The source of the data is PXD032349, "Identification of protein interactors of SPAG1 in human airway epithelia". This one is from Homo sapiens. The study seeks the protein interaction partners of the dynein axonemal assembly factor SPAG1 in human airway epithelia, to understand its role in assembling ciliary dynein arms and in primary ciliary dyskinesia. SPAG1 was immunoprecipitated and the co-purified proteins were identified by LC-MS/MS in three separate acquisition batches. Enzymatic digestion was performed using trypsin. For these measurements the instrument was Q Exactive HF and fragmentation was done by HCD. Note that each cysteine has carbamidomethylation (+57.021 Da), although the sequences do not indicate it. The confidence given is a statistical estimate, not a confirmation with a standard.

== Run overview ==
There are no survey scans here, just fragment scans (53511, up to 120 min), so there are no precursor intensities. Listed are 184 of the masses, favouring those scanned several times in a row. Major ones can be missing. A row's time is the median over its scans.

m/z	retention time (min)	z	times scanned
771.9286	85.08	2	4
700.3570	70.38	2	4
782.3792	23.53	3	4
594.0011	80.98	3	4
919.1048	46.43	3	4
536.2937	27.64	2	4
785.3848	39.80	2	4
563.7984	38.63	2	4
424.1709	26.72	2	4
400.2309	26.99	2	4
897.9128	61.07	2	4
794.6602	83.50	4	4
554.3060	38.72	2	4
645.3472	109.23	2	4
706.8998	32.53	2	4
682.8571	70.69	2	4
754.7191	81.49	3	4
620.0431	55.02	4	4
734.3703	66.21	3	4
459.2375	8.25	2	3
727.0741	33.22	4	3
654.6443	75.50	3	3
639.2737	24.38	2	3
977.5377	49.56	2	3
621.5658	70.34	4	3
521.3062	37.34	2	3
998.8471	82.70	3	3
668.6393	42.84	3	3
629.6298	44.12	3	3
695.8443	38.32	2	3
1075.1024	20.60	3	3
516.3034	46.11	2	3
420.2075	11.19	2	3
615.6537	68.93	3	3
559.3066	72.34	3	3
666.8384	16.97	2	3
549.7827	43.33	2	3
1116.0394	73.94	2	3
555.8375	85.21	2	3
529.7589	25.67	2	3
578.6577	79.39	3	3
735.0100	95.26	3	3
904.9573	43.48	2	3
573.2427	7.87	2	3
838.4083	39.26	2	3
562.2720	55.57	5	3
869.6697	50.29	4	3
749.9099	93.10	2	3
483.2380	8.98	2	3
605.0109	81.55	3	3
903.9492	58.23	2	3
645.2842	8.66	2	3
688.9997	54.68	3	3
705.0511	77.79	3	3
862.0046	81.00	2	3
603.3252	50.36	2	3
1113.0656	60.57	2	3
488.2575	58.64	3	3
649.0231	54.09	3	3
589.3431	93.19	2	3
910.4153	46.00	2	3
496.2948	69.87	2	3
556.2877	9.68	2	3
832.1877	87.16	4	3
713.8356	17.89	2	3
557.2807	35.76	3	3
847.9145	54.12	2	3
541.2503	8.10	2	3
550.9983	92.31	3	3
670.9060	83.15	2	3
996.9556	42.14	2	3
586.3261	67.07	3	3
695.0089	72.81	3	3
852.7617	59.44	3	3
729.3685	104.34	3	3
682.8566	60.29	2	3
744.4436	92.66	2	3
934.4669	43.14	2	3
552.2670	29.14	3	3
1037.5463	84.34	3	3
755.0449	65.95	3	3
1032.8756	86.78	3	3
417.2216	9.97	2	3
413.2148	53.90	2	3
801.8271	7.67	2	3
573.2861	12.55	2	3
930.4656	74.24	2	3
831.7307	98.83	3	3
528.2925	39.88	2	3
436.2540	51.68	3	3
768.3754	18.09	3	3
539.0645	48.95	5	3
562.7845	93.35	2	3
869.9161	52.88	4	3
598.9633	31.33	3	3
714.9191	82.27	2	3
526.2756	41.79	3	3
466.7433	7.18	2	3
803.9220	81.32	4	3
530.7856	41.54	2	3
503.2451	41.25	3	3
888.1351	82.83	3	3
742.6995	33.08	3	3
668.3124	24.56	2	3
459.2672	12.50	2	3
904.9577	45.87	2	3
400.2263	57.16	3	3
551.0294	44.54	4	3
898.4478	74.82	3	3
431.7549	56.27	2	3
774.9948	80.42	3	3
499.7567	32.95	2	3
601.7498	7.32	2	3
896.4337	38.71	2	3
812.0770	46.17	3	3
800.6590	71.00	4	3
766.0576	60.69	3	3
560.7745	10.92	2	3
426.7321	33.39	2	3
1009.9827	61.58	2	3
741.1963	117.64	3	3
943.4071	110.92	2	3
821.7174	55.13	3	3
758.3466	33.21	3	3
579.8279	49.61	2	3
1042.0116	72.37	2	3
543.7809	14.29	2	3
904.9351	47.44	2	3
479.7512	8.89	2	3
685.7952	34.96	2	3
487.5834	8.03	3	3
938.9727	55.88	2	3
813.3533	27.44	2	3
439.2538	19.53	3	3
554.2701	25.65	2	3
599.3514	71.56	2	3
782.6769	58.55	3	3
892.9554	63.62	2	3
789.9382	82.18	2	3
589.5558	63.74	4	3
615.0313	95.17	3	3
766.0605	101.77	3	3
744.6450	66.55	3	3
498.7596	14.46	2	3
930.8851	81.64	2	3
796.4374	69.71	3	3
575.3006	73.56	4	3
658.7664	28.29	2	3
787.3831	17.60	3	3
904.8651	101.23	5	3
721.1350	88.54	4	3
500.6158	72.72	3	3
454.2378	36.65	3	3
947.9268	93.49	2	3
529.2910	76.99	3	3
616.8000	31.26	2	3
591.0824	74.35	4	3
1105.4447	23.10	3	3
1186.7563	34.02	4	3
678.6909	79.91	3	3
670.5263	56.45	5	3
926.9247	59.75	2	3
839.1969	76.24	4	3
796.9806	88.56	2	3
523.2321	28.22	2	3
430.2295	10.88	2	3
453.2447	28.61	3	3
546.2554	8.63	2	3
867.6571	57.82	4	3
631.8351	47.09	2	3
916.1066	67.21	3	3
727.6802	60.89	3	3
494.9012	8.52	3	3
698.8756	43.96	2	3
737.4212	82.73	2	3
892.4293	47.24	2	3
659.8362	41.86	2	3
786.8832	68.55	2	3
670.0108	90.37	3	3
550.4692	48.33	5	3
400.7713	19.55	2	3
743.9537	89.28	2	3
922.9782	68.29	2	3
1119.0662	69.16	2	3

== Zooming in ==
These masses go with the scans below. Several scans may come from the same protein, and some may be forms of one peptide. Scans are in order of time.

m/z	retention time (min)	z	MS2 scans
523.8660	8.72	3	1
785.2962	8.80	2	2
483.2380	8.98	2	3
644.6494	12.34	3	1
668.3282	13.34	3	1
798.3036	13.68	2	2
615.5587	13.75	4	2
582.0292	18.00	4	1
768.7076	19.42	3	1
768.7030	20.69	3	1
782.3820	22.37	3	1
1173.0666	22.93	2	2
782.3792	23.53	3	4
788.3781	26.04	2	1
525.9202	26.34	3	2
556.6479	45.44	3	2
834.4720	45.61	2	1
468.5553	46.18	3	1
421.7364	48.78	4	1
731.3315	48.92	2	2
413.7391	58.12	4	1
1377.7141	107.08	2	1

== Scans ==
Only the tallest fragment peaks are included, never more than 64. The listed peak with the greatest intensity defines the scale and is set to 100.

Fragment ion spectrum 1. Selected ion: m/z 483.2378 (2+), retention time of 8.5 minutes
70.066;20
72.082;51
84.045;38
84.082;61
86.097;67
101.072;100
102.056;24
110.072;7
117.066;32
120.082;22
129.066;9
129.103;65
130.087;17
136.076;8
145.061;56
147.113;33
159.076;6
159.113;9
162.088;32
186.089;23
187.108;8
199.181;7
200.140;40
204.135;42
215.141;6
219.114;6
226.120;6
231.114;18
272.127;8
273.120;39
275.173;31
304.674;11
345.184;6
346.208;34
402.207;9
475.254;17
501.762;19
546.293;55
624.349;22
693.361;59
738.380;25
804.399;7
What each peak is: 84.045 is immonium E-H2O | 84.082 is immonium K-NH3 | 101.072 is immonium Q | 102.056 is immonium E | 117.066 is a2 | 120.082 is immonium F | 129.103 is y1-H2O | 130.087 is y1-NH3 | 145.061 is b2 | 147.113 is y1 | 187.108 is y2-NH3 | 204.135 is y2 | 272.127 is AEA internal | 273.120 is b3 | 275.173 is y3 | 346.208 is y4 | 402.207 is y8-H2O++ | 475.254 is y5 | 546.293 is y6 | 693.361 is y7 | 804.399 is y8-NH3
Interpretation: SGQFAEAAGK
ID confidence: confident
Protein: Sperm-associated antigen 1 (SPAG1, Q07617)

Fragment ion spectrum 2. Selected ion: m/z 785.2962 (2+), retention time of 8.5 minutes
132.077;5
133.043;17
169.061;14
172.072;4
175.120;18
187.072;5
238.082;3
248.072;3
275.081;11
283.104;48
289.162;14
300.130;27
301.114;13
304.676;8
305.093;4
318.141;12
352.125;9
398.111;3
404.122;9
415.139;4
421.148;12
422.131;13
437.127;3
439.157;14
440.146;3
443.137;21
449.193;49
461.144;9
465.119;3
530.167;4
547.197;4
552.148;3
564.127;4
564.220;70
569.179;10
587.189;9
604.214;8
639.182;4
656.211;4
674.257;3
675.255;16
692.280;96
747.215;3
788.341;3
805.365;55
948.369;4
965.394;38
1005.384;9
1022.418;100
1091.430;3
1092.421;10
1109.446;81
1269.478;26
What each peak is: 133.043 is immonium C(cam) | 169.061 is b2-H2O | 172.072 is GN internal | 175.120 is y1 | 187.072 is b2 | 248.072 is CS internal | 275.081 is NC internal | 283.104 is b3-H2O | 289.162 is y2 | 301.114 is b3 | 305.093 is CSG internal | 404.122 is QDC internal | 443.137 is b4-H2O | 449.193 is y3 | 461.144 is b4 | 465.119 is CSGC internal | 530.167 is b5-H2O | 547.197 is y4-NH3 | 564.220 is y4 | 587.189 is b6-H2O | 675.255 is y5-NH3 | 692.280 is y5 | 747.215 is b7-H2O | 788.341 is y6-NH3 | 805.365 is y6 | 948.369 is y7-NH3 | 965.394 is y7 | 1005.384 is y8-NH3 | 1022.418 is y8 | 1091.430 is y9-H2O | 1092.421 is y9-NH3 | 1109.446 is y9 | 1269.478 is y10
Interpretation: EGNCSGCIQDCNR
ID confidence: confident
Protein: Sperm-associated antigen 1 (SPAG1, Q07617)

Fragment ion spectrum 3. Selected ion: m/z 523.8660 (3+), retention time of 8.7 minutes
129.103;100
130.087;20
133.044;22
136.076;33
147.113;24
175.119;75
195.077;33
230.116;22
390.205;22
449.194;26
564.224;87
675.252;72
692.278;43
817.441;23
The same neutral mass as scan 2, at another charge and at about the same time. The peaks in common include that scan's y1, y3, y4 and y5.
What each peak is: 133.044 is immonium C(cam) | 175.119 is y1 | 449.194 is y3 | 564.224 is y4 | 675.252 is y5-NH3 | 692.278 is y5
Interpretation: EGNCSGCIQDCNR
ID confidence: fairly confident
Protein: Sperm-associated antigen 1 (SPAG1, Q07617)

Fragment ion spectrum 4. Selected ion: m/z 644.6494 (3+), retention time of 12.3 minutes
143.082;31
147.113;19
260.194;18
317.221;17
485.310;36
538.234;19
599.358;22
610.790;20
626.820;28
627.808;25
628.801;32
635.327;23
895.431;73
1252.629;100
What each peak is: 143.082 is b2 | 147.113 is y1 | 260.194 is y2 | 317.221 is y3 | 485.310 is y5 | 599.358 is y6 | 626.820 is y14++ | 895.431 is y21++ | 1252.629 is y14
Interpretation: AAGGGATGHPGGGQGAENPAGLK
ID confidence: fairly confident
Protein: Sperm-associated antigen 1 (SPAG1, Q07617)

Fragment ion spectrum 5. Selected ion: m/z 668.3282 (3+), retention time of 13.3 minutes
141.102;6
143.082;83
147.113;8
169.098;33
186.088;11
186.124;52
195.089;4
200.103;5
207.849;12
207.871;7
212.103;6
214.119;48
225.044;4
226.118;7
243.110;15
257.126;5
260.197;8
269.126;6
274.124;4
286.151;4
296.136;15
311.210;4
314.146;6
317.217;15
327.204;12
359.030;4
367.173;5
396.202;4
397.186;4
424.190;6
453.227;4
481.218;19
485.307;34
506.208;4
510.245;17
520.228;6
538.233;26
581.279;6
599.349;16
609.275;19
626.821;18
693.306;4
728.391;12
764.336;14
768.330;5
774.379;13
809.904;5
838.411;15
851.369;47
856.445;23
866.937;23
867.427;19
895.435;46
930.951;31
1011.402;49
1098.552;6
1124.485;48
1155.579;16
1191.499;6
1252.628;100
Compared with scan 4, the neutral mass is about 71.04 Da heavier. Recurring here: that scan's y1, y2, y3, y5, y6, y14, y14++ and y21++.
What each peak is: 141.102 is PA-CO internal | 143.082 is b2 | 147.113 is y1 | 169.098 is PA internal | 186.088 is GQ internal | 186.124 is a3 | 195.089 is GH internal | 200.103 is AAG internal | 212.103 is NP internal | 214.119 is b3 | 226.118 is PAG internal | 243.110 is GGQ internal | 257.126 is QGA internal | 260.197 is y2 | 269.126 is PGGG internal | 296.136 is TGH internal | 314.146 is GQGA internal | 317.217 is y3 | 367.173 is b6-H2O | 397.186 is PGGGQ internal | 485.307 is y5 | 510.245 is b14++ | 599.349 is y6 | 626.821 is y14++ | 728.391 is y7 | 774.379 is y17++ | 809.904 is y18++ | 838.411 is y19++ | 856.445 is y9 | 866.937 is y20++ | 895.435 is y21++ | 930.951 is y22++ | 1098.552 is y12 | 1155.579 is y13 | 1252.628 is y14
Interpretation: AAAGGGATGHPGGGQGAENPAGLK
ID confidence: confident
Protein: Sperm-associated antigen 1 (SPAG1, Q07617)

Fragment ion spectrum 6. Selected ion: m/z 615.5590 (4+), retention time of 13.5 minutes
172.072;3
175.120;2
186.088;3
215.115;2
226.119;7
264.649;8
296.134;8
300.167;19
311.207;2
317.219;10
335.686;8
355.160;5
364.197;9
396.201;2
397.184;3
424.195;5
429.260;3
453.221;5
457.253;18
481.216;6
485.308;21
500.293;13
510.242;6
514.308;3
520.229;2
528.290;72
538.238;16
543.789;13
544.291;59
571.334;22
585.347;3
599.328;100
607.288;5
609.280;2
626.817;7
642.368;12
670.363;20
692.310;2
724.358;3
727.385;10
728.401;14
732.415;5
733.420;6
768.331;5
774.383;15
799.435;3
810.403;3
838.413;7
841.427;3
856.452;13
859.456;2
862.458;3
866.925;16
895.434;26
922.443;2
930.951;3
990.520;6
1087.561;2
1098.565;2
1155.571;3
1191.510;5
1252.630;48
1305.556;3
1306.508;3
Compared with scan 5, this peptide measures about 456.24 Da heavier. Recurring here: scan 5's y12, y13, y14, y14++, y17++, y19++, y20++ and y21++. Moved by the same mass: that scan's b2 to 599.328 (b7 here), b3 to 670.363 (b8 here).
What each peak is: 172.072 is GGG internal | 186.088 is GQ internal | 226.119 is PAG internal | 264.649 is b6++ | 296.134 is TGH internal | 300.167 is b7++ | 317.219 is y3 | 335.686 is b8++ | 364.197 is b9++ | 397.184 is PGGGQ internal | 429.260 is a5 | 457.253 is b5 | 485.308 is y5 | 500.293 is a6 | 528.290 is b6 | 571.334 is a7 | 599.328 is b7 | 626.817 is y14++ | 642.368 is a8 | 670.363 is b8 | 727.385 is b9 | 728.401 is y7 | 774.383 is y17++ | 799.435 is y8 | 838.413 is y19++ | 841.427 is b11 | 856.452 is y9 | 866.925 is y20++ | 895.434 is y21++ | 1098.565 is y12 | 1155.571 is y13 | 1252.630 is y14
Interpretation: RASAAAAAGGGATGHPGGGQGAENPAGLK
ID confidence: confident
Protein: Sperm-associated antigen 1 (SPAG1, Q07617)

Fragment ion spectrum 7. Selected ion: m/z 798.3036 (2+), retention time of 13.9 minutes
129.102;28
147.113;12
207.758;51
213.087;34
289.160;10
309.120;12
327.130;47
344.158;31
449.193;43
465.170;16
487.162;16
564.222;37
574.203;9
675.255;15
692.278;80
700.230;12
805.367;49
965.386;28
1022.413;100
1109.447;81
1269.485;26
Relative to scan 2, the neutral mass is about 26.01 Da heavier. Shared peaks include scan 2's y3, y4, y5, y6, y7, y8, y9 and y10. Shifted by that mass: scan 2's b2 to 213.087, b3 to 327.130, b4 to 487.162.
What each peak is: 213.087 is b2 | 289.160 is y2 | 309.120 is b3-H2O | 327.130 is b3 | 449.193 is y3 | 487.162 is b4 | 564.222 is y4 | 574.203 is b5 | 675.255 is y5-NH3 | 692.278 is y5 | 805.367 is y6 | 965.386 is y7 | 1022.413 is y8 | 1109.447 is y9 | 1269.485 is y10
Interpretation: (+26)-EGNCSGCIQDCNR
ID confidence: fairly confident
Protein: Sperm-associated antigen 1 (SPAG1, Q07617)

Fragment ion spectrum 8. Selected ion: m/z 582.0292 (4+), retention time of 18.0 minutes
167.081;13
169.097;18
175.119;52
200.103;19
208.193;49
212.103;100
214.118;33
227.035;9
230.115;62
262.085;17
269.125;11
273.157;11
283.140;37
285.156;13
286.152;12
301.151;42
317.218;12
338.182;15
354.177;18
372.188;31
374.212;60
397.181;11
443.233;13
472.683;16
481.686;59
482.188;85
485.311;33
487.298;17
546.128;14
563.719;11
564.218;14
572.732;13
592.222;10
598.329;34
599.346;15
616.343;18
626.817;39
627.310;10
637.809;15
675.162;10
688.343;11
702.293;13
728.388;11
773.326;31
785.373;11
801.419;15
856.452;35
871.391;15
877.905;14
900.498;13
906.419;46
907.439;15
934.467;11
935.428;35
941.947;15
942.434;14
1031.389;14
What each peak is: no ion series assigned
Interpretation: unidentified

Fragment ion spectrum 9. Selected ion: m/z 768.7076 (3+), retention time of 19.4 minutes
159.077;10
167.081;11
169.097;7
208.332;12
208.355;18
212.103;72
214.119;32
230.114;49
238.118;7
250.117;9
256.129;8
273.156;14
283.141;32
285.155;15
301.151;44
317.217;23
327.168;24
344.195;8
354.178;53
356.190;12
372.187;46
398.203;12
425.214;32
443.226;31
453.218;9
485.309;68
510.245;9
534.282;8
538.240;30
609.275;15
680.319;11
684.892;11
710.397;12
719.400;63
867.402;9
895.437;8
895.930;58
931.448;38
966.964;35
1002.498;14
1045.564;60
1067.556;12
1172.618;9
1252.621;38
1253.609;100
What each peak is: 159.077 is b2 | 169.097 is PA internal | 212.103 is b3-H2O | 214.119 is AAA internal | 230.114 is b3 | 273.156 is a4 | 283.141 is b4-H2O | 285.155 is AAAA internal | 301.151 is b4 | 317.217 is y3 | 344.195 is a5 | 354.178 is b5-H2O | 356.190 is y7-H2O++ | 372.187 is b5 | 425.214 is b6-H2O | 443.226 is b6 | 485.309 is y5 | 867.402 is y20++ | 895.930 is y21++ | 931.448 is y22++ | 966.964 is y23++ | 1002.498 is y24++ | 1253.609 is y14
Interpretation: ASAAAAAGGGATGHPGGGQGAEN(deam)PAGLK
ID confidence: leaning
Other candidates: ASAAAAAGGGATGHPGGGQ(deam)GAENPAGLK - doubtful
Protein: Sperm-associated antigen 1 (SPAG1, Q07617)

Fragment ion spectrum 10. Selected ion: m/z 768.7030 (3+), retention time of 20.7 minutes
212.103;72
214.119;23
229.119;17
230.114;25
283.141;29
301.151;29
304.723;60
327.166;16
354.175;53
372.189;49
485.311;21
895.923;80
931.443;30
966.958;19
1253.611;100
What each peak is: 212.103 is b3-H2O | 214.119 is AAA internal | 230.114 is b3 | 283.141 is b4-H2O | 301.151 is b4 | 354.175 is b5-H2O | 372.189 is b5 | 485.311 is y5 | 895.923 is y21++ | 931.443 is y22++ | 966.958 is y23++ | 1253.611 is y14
Interpretation: ASAAAAAGGGATGHPGGGQGAEN(deam)PAGLK
ID confidence: leaning
Other candidates: ASAAAAAGGGATGHPGGGQ(deam)GAENPAGLK - doubtful
Protein: Sperm-associated antigen 1 (SPAG1, Q07617)

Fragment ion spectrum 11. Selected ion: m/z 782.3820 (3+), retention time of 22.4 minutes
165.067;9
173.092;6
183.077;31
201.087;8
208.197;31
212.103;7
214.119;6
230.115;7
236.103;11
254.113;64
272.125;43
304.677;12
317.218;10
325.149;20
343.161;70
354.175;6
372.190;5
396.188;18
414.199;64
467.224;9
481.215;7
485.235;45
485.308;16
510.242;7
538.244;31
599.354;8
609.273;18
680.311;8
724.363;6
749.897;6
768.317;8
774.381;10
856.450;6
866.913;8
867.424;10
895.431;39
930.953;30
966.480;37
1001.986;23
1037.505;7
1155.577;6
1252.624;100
Compared with scan 6, the neutral mass is about 114.08 Da lighter. The peaks in common include that scan's y3, y5, y9, y13, y14, y17++, y20++ and y21++. Shifted by that mass: scan 6's b5 to 343.161 (b4 here), b6 to 414.199 (b5 here), b7 to 485.235 (b6 here).
What each peak is: 173.092 is a2 | 183.077 is b2-H2O | 201.087 is b2 | 212.103 is NP internal | 214.119 is AAA internal | 230.115 is SAA internal | 254.113 is b3-H2O | 272.125 is b3 | 317.218 is y3 | 325.149 is b4-H2O | 343.161 is b4 | 396.188 is b5-H2O | 414.199 is b5 | 467.224 is b6-H2O | 485.235 is b6 | 485.308 is y5 | 538.244 is b14-H2O++ | 599.354 is y6 | 774.381 is y17++ | 856.450 is y9 | 866.913 is y20++ | 895.431 is y21++ | 930.953 is y22++ | 966.480 is y23++ | 1001.986 is y24++ | 1037.505 is y25++ | 1155.577 is y13 | 1252.624 is y14
Interpretation: (ac)-ASAAAAAGGGATGHPGGGQGAENPAGLK
ID confidence: fairly confident
Protein: Sperm-associated antigen 1 (SPAG1, Q07617)

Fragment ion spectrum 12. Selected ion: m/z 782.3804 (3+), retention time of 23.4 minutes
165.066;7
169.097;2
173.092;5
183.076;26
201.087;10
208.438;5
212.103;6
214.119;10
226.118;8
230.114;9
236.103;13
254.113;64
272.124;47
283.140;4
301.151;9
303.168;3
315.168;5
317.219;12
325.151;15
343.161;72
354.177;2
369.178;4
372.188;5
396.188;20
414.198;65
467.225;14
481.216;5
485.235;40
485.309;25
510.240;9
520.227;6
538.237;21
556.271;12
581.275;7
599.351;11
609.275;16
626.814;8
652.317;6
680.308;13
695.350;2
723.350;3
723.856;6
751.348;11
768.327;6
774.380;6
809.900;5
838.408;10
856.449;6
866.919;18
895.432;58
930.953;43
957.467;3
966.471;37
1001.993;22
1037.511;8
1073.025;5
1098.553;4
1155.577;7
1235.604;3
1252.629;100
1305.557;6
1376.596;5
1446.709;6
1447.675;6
Same precursor as scan 11. Shared peaks include scan 11's y14, y17++, y20++, y21++, y22++, y23++, y24++ and y25++.
What each peak is: 169.097 is PA internal | 173.092 is a2 | 183.076 is b2-H2O | 201.087 is b2 | 212.103 is NP internal | 214.119 is AAA internal | 226.118 is PAG internal | 230.114 is SAA internal | 254.113 is b3-H2O | 272.124 is b3 | 283.140 is NPA internal | 301.151 is SAAA internal | 315.168 is a4 | 317.219 is y3 | 325.151 is b4-H2O | 343.161 is b4 | 396.188 is b5-H2O | 414.198 is b5 | 467.225 is b6-H2O | 485.235 is b6 | 485.309 is y5 | 556.271 is b7 | 599.351 is y6 | 626.814 is y14++ | 695.350 is y15++ | 723.856 is y16++ | 774.380 is y17++ | 809.900 is y18++ | 838.408 is y19++ | 856.449 is y9 | 866.919 is y20++ | 895.432 is y21++ | 930.953 is y22++ | 957.467 is y23-H2O++ | 966.471 is y23++ | 1001.993 is y24++ | 1037.511 is y25++ | 1073.025 is y26++ | 1098.553 is y12 | 1155.577 is y13 | 1235.604 is y14-NH3 | 1252.629 is y14 | 1446.709 is y16
Interpretation: (ac)-ASAAAAAGGGATGHPGGGQGAENPAGLK
ID confidence: fairly confident
Protein: Sperm-associated antigen 1 (SPAG1, Q07617)

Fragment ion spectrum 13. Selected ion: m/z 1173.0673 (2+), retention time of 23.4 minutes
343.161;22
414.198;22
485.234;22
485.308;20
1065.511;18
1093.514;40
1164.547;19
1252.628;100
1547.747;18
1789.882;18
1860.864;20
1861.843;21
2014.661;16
What each peak is: 343.161 is b4 | 414.198 is b5 | 485.234 is b6 | 485.308 is y5 | 1065.511 is a14 | 1093.514 is b14 | 1164.547 is precursor-NH3++ | 1252.628 is y14 | 1547.747 is y17 | 1789.882 is y21 | 1860.864 is y22
Interpretation: (ac)-ASAAAAAGGGATGHPGGGQGAENPAGLK
ID confidence: tentative
Protein: Sperm-associated antigen 1 (SPAG1, Q07617), if the peptide is right

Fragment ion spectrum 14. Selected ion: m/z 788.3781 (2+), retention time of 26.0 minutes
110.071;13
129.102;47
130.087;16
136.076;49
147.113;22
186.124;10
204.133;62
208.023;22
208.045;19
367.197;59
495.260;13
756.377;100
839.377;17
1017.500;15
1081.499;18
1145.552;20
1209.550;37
What each peak is: 129.102 is y1-H2O | 130.087 is y1-NH3 | 136.076 is immonium Y | 147.113 is y1 | 186.124 is y2-H2O | 204.133 is y2 | 367.197 is y3 | 495.260 is y4 | 756.377 is precursor-CH4SO++ | 839.377 is b7 | 1017.500 is b9-CH4SO | 1081.499 is b9 | 1145.552 is b10-CH4SO | 1209.550 is b10
Interpretation: RAM(ox)AYETLEQYGK
ID confidence: fairly confident
Protein: Sperm-associated antigen 1 (SPAG1, Q07617)

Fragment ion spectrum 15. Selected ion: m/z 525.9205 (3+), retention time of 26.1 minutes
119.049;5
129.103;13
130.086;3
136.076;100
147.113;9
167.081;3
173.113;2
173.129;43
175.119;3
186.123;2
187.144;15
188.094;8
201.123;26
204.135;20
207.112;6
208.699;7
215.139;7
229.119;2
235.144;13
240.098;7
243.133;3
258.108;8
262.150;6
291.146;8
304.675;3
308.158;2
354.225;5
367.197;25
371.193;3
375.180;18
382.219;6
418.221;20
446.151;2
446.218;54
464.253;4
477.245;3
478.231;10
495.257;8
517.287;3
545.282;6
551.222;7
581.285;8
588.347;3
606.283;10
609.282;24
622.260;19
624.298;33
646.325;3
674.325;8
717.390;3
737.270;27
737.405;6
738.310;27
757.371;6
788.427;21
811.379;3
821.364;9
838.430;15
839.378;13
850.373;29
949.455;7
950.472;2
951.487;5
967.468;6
Same neutral mass as scan 14, in a different charge state and at about the same time. The peaks in common include scan 14's b7, y1, y2, y3 and y4.
What each peak is: 129.103 is y1-H2O | 130.086 is y1-NH3 | 136.076 is immonium Y | 147.113 is y1 | 186.123 is y2-H2O | 187.144 is TL-CO internal | 188.094 is b3++ | 204.135 is y2 | 215.139 is TL internal | 240.098 is EQ-H2O internal | 243.133 is LE internal | 258.108 is EQ internal | 367.197 is y3 | 371.193 is LEQ internal | 375.180 is b3 | 382.219 is b4-CH4SO | 418.221 is a4 | 446.218 is b4 | 477.245 is y4-H2O | 478.231 is y4-NH3 | 495.257 is y4 | 545.282 is b5-CH4SO | 581.285 is a5 | 606.283 is y5-H2O | 609.282 is b5 | 624.298 is y5 | 674.325 is b6-CH4SO | 811.379 is a7 | 821.364 is b7-H2O | 838.430 is y7 | 839.378 is b7 | 949.455 is y8-H2O | 967.468 is y8
Interpretation: RAM(ox)AYETLEQYGK
ID confidence: confident
Protein: Sperm-associated antigen 1 (SPAG1, Q07617)

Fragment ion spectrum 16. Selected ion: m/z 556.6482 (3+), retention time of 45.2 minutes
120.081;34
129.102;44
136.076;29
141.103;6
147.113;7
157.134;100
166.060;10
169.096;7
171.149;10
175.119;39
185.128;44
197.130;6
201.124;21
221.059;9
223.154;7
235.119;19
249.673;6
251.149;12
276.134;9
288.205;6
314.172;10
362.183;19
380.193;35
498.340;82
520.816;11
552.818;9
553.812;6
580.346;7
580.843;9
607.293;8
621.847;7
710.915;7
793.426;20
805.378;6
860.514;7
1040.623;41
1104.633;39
What each peak is: 120.081 is immonium F | 157.134 is a2 | 175.119 is y1 | 185.128 is b2 | 223.154 is LH-CO internal | 235.119 is HP internal | 249.673 is y4++ | 251.149 is LH internal | 288.205 is y2 | 314.172 is b3 | 362.183 is ELH-H2O internal | 380.193 is ELH internal | 498.340 is y4 | 520.816 is y9-CH4SO++ | 552.818 is y9++ | 607.293 is PFSM(ox)K internal | 860.514 is y7 | 1040.623 is y9-CH4SO | 1104.633 is y9
Interpretation: ALELHPFSM(ox)KPLLR
ID confidence: confident
Protein: Sperm-associated antigen 1 (SPAG1, Q07617)

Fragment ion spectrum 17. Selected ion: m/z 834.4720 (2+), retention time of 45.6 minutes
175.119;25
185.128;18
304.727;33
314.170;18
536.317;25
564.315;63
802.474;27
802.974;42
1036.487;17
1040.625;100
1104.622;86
The same neutral mass as scan 16, at another charge and at about the same time. Shared peaks include that scan's b2, b3, y1 and y9.
What each peak is: 175.119 is y1 | 185.128 is b2 | 314.170 is b3 | 536.317 is a5 | 564.315 is b5 | 802.474 is precursor-CH4SO++ | 802.974 is precursor-CH4SO++ iso1 | 1040.625 is y9-CH4SO | 1104.622 is y9
Interpretation: ALELHPFSM(ox)KPLLR
ID confidence: fairly confident
Protein: Sperm-associated antigen 1 (SPAG1, Q07617)

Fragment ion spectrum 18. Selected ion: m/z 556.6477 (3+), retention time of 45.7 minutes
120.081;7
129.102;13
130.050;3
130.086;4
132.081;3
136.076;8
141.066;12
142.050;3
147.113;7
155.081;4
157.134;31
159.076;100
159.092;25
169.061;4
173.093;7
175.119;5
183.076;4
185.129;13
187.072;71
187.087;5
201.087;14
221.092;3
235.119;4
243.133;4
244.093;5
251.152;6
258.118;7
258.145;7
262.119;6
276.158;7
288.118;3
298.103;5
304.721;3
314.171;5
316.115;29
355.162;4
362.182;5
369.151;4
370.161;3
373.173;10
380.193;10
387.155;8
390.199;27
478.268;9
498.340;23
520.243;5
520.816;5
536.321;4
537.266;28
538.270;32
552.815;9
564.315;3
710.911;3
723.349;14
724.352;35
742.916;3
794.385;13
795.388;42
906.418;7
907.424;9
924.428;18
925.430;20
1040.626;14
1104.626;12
Same precursor as scan 16. Shared peaks include that scan's b2, b3, y1, y4, y9 and y9++.
What each peak is: 120.081 is immonium F | 157.134 is a2 | 175.119 is y1 | 185.129 is b2 | 314.171 is b3 | 498.340 is y4 | 520.816 is y9-CH4SO++ | 536.321 is a5 | 552.815 is y9++ | 564.315 is b5 | 1040.626 is y9-CH4SO | 1104.626 is y9
Interpretation: ALELHPFSM(ox)KPLLR
ID confidence: fairly confident
Protein: Sperm-associated antigen 1 (SPAG1, Q07617)

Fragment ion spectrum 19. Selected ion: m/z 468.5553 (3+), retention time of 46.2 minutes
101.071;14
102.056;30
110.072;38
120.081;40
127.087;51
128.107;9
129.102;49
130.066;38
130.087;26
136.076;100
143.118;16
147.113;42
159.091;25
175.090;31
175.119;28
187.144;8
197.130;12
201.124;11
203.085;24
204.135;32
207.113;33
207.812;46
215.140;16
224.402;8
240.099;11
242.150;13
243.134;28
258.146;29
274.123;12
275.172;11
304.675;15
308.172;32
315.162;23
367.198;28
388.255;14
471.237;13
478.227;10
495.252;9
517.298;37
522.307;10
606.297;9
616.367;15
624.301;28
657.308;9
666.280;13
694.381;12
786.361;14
Compared with scan 15, this peptide measures about 172.10 Da lighter. The peaks in common include that scan's y1, y2, y3 and y5. Moved by the same mass: that scan's b3 to 203.085 (b2 here), b4 to 274.123 (b3 here).
What each peak is: 101.071 is immonium Q | 102.056 is immonium E | 129.102 is y1-H2O | 130.087 is y1-NH3 | 136.076 is immonium Y | 147.113 is y1 | 175.090 is a2 | 203.085 is b2 | 204.135 is y2 | 274.123 is b3 | 367.198 is y3 | 478.227 is y4-NH3 | 624.301 is y5
Interpretation: AMAYETLEQYGK
ID confidence: confident
Protein: Sperm-associated antigen 1 (SPAG1, Q07617)
Another precursor seems to contribute: GIHYWEVELQK (3+), giving 275.172 is y2 | 308.172 is b3 | 388.255 is y3 | 471.237 is b4 | 517.298 is y4 | 616.367 is y5 | 786.361 is b6

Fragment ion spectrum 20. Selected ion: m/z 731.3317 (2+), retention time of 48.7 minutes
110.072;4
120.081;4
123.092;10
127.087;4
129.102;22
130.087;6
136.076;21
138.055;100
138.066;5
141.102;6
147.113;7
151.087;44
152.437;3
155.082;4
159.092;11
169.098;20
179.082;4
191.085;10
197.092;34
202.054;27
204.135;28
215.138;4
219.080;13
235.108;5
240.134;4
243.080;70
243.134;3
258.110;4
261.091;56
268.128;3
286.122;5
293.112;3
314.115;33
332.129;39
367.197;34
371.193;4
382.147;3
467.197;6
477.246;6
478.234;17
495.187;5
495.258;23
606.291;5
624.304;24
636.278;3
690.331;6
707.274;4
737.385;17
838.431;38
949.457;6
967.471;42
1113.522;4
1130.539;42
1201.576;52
Relative to scan 19, the neutral mass is about 58.00 Da heavier. Shared peaks include that scan's y1, y2, y3 and y5. Moved by the same mass: scan 19's b2 to 261.091, b3 to 332.129.
What each peak is: 129.102 is y1-H2O | 130.087 is y1-NH3 | 136.076 is immonium Y | 147.113 is y1 | 191.085 is M(ox)A-CO internal | 197.092 is b2-CH4SO | 204.135 is y2 | 215.138 is TL internal | 219.080 is M(ox)A internal | 235.108 is AY internal | 243.080 is b2-H2O | 243.134 is LE internal | 258.110 is EQ internal | 261.091 is b2 | 268.128 is b3-CH4SO | 293.112 is YE internal | 314.115 is b3-H2O | 332.129 is b3 | 367.197 is y3 | 371.193 is LEQ internal | 467.197 is a4 | 477.246 is y4-H2O | 478.234 is y4-NH3 | 495.187 is b4 | 495.258 is y4 | 606.291 is y5-H2O | 624.304 is y5 | 707.274 is b6-H2O | 737.385 is y6 | 838.431 is y7 | 949.457 is y8-H2O | 967.471 is y8 | 1130.539 is y9 | 1201.576 is y10
Interpretation: (ac)-AM(ox)AYETLEQYGK
ID confidence: fairly confident
Protein: Sperm-associated antigen 1 (SPAG1, Q07617)

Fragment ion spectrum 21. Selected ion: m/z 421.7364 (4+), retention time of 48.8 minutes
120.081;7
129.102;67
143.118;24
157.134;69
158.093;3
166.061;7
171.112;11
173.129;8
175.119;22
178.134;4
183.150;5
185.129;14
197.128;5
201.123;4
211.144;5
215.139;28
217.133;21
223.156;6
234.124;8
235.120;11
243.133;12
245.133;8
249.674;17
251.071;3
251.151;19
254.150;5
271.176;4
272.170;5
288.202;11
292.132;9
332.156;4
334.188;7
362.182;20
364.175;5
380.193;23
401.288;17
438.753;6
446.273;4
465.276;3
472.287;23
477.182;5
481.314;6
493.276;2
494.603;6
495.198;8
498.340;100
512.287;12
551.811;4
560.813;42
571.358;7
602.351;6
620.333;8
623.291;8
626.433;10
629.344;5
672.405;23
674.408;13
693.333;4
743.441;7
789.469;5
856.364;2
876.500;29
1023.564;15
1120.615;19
Against scan 17, this peptide measures about 15.99 Da heavier. The peaks in common include that scan's b2 and y1. Moved by the same mass: scan 17's y9 to 1120.615.
What each peak is: 120.081 is immonium F | 157.134 is a2 | 158.093 is y1-NH3 | 175.119 is y1 | 183.150 is PL-CO internal | 185.129 is b2 | 211.144 is PL internal | 215.139 is LE-CO internal | 223.156 is LH-CO internal | 235.120 is HP internal | 243.133 is LE internal | 249.674 is y4++ | 251.071 is SM(diox) internal | 251.151 is LH internal | 271.176 is y2-NH3 | 288.202 is y2 | 292.132 is M(diox)K internal | 362.182 is ELH-H2O internal | 380.193 is ELH internal | 401.288 is y3 | 438.753 is y7++ | 481.314 is y4-NH3 | 493.276 is LELH internal | 498.340 is y4 | 512.287 is y8++ | 551.811 is y9-H2O++ | 560.813 is y9++ | 620.333 is y10-H2O++ | 626.433 is y5 | 629.344 is y10++ | 789.469 is y6 | 876.500 is y7 | 1023.564 is y8 | 1120.615 is y9
Interpretation: ALELHPFSM(diox)KPLLR
ID confidence: fairly confident
Protein: Sperm-associated antigen 1 (SPAG1, Q07617)

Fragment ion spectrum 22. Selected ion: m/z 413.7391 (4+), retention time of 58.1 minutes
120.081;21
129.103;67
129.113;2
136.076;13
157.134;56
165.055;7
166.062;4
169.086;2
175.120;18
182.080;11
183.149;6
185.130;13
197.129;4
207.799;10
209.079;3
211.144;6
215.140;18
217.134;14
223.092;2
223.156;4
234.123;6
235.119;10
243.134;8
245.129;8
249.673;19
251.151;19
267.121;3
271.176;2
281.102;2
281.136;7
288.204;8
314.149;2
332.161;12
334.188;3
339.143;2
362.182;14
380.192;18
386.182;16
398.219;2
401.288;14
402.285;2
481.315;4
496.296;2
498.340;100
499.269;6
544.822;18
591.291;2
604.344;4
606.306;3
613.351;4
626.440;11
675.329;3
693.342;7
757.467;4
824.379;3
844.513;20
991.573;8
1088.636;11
Against scan 18, the neutral mass is about 15.99 Da lighter. Recurring here: that scan's b2, y1 and y4. Moved by the same mass, divided by the ion's charge: that scan's y9 to 1088.636, y9++ to 544.822.
What each peak is: 120.081 is immonium F | 129.113 is immonium R | 157.134 is a2 | 175.120 is y1 | 183.149 is PL-CO internal | 185.130 is b2 | 211.144 is PL internal | 215.140 is LE-CO internal | 217.134 is PF-CO internal | 223.156 is LH-CO internal | 235.119 is HP internal | 243.134 is LE internal | 245.129 is PF internal | 249.673 is y4++ | 251.151 is LH internal | 271.176 is y2-NH3 | 288.204 is y2 | 314.149 is PFS-H2O internal | 332.161 is PFS internal | 362.182 is ELH-H2O internal | 380.192 is ELH internal | 401.288 is y3 | 481.315 is y4-NH3 | 496.296 is y8++ | 498.340 is y4 | 544.822 is y9++ | 604.344 is y10-H2O++ | 613.351 is y10++ | 626.440 is y5 | 757.467 is y6 | 844.513 is y7 | 991.573 is y8 | 1088.636 is y9
Interpretation: ALELHPFSMKPLLR
ID confidence: confident
Protein: Sperm-associated antigen 1 (SPAG1, Q07617)

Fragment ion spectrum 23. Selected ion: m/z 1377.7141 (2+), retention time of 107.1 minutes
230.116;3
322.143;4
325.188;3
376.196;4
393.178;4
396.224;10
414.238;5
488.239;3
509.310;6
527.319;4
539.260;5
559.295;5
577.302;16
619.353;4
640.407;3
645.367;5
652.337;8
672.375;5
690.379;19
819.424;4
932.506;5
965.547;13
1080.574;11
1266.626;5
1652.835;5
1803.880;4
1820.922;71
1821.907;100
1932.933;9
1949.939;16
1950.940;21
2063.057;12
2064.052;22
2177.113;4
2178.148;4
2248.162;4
What each peak is: 230.116 is SAA internal | 322.143 is b3 | 376.196 is y3 | 393.178 is b4 | 539.260 is y4 | 559.295 is b6-H2O | 577.302 is b6 | 652.337 is y5 | 672.375 is b7-H2O | 690.379 is b7 | 932.506 is b9 | 965.547 is y8 | 1080.574 is y9 | 1266.626 is y11 | 1652.835 is y15 | 1803.880 is y17-NH3 | 1820.922 is y17 | 1932.933 is y18-NH3 | 1949.939 is y18 | 1950.940 is y18 iso1 | 2063.057 is y19 | 2064.052 is y19 iso1
Interpretation: YSAAIALLEPAGSEIADDLSILYSNR isolated at M+2
ID confidence: confident
Protein: Sperm-associated antigen 1 (SPAG1, Q07617)

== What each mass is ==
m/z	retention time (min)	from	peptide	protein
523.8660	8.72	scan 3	EGNCSGCIQDCNR	SPAG1
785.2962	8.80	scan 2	EGNCSGCIQDCNR	SPAG1
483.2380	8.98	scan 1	SGQFAEAAGK	SPAG1
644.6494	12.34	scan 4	AAGGGATGHPGGGQGAENPAGLK	SPAG1
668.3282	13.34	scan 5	AAAGGGATGHPGGGQGAENPAGLK	SPAG1
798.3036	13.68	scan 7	(+26)-EGNCSGCIQDCNR	SPAG1
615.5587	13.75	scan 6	RASAAAAAGGGATGHPGGGQGAENPAGLK	SPAG1
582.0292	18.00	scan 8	unlabelled	-
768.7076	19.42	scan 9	ASAAAAAGGGATGHPGGGQGAEN(deam)PAGLK (site uncertain)	SPAG1
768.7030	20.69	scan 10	ASAAAAAGGGATGHPGGGQGAEN(deam)PAGLK (site uncertain)	SPAG1
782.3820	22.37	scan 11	(ac)-ASAAAAAGGGATGHPGGGQGAENPAGLK	SPAG1
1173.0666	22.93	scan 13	(ac)-ASAAAAAGGGATGHPGGGQGAENPAGLK (only a guess)	SPAG1, if the peptide is right
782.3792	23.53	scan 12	(ac)-ASAAAAAGGGATGHPGGGQGAENPAGLK	SPAG1
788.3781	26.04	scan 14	RAM(ox)AYETLEQYGK	SPAG1
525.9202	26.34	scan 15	RAM(ox)AYETLEQYGK	SPAG1
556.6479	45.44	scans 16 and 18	ALELHPFSM(ox)KPLLR	SPAG1
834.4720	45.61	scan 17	ALELHPFSM(ox)KPLLR	SPAG1
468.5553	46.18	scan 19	AMAYETLEQYGK	SPAG1
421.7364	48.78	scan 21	ALELHPFSM(diox)KPLLR	SPAG1
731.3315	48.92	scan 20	(ac)-AM(ox)AYETLEQYGK	SPAG1
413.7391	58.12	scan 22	ALELHPFSMKPLLR	SPAG1
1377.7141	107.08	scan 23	YSAAIALLEPAGSEIADDLSILYSNR isolated at M+2	SPAG1

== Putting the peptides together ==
- Scans 1, 2, 3, 4, 5, 6, 7, 9, 10, 11, 12, 14, 15, 16, 17, 18, 19, 20, 21, 22 and 23: 10 peptides of Sperm-associated antigen 1 (SPAG1, Q07617). These scans cover residues 421-449, 458-493 and 500-539 of its 926 residues. Scan 13 may belong here too.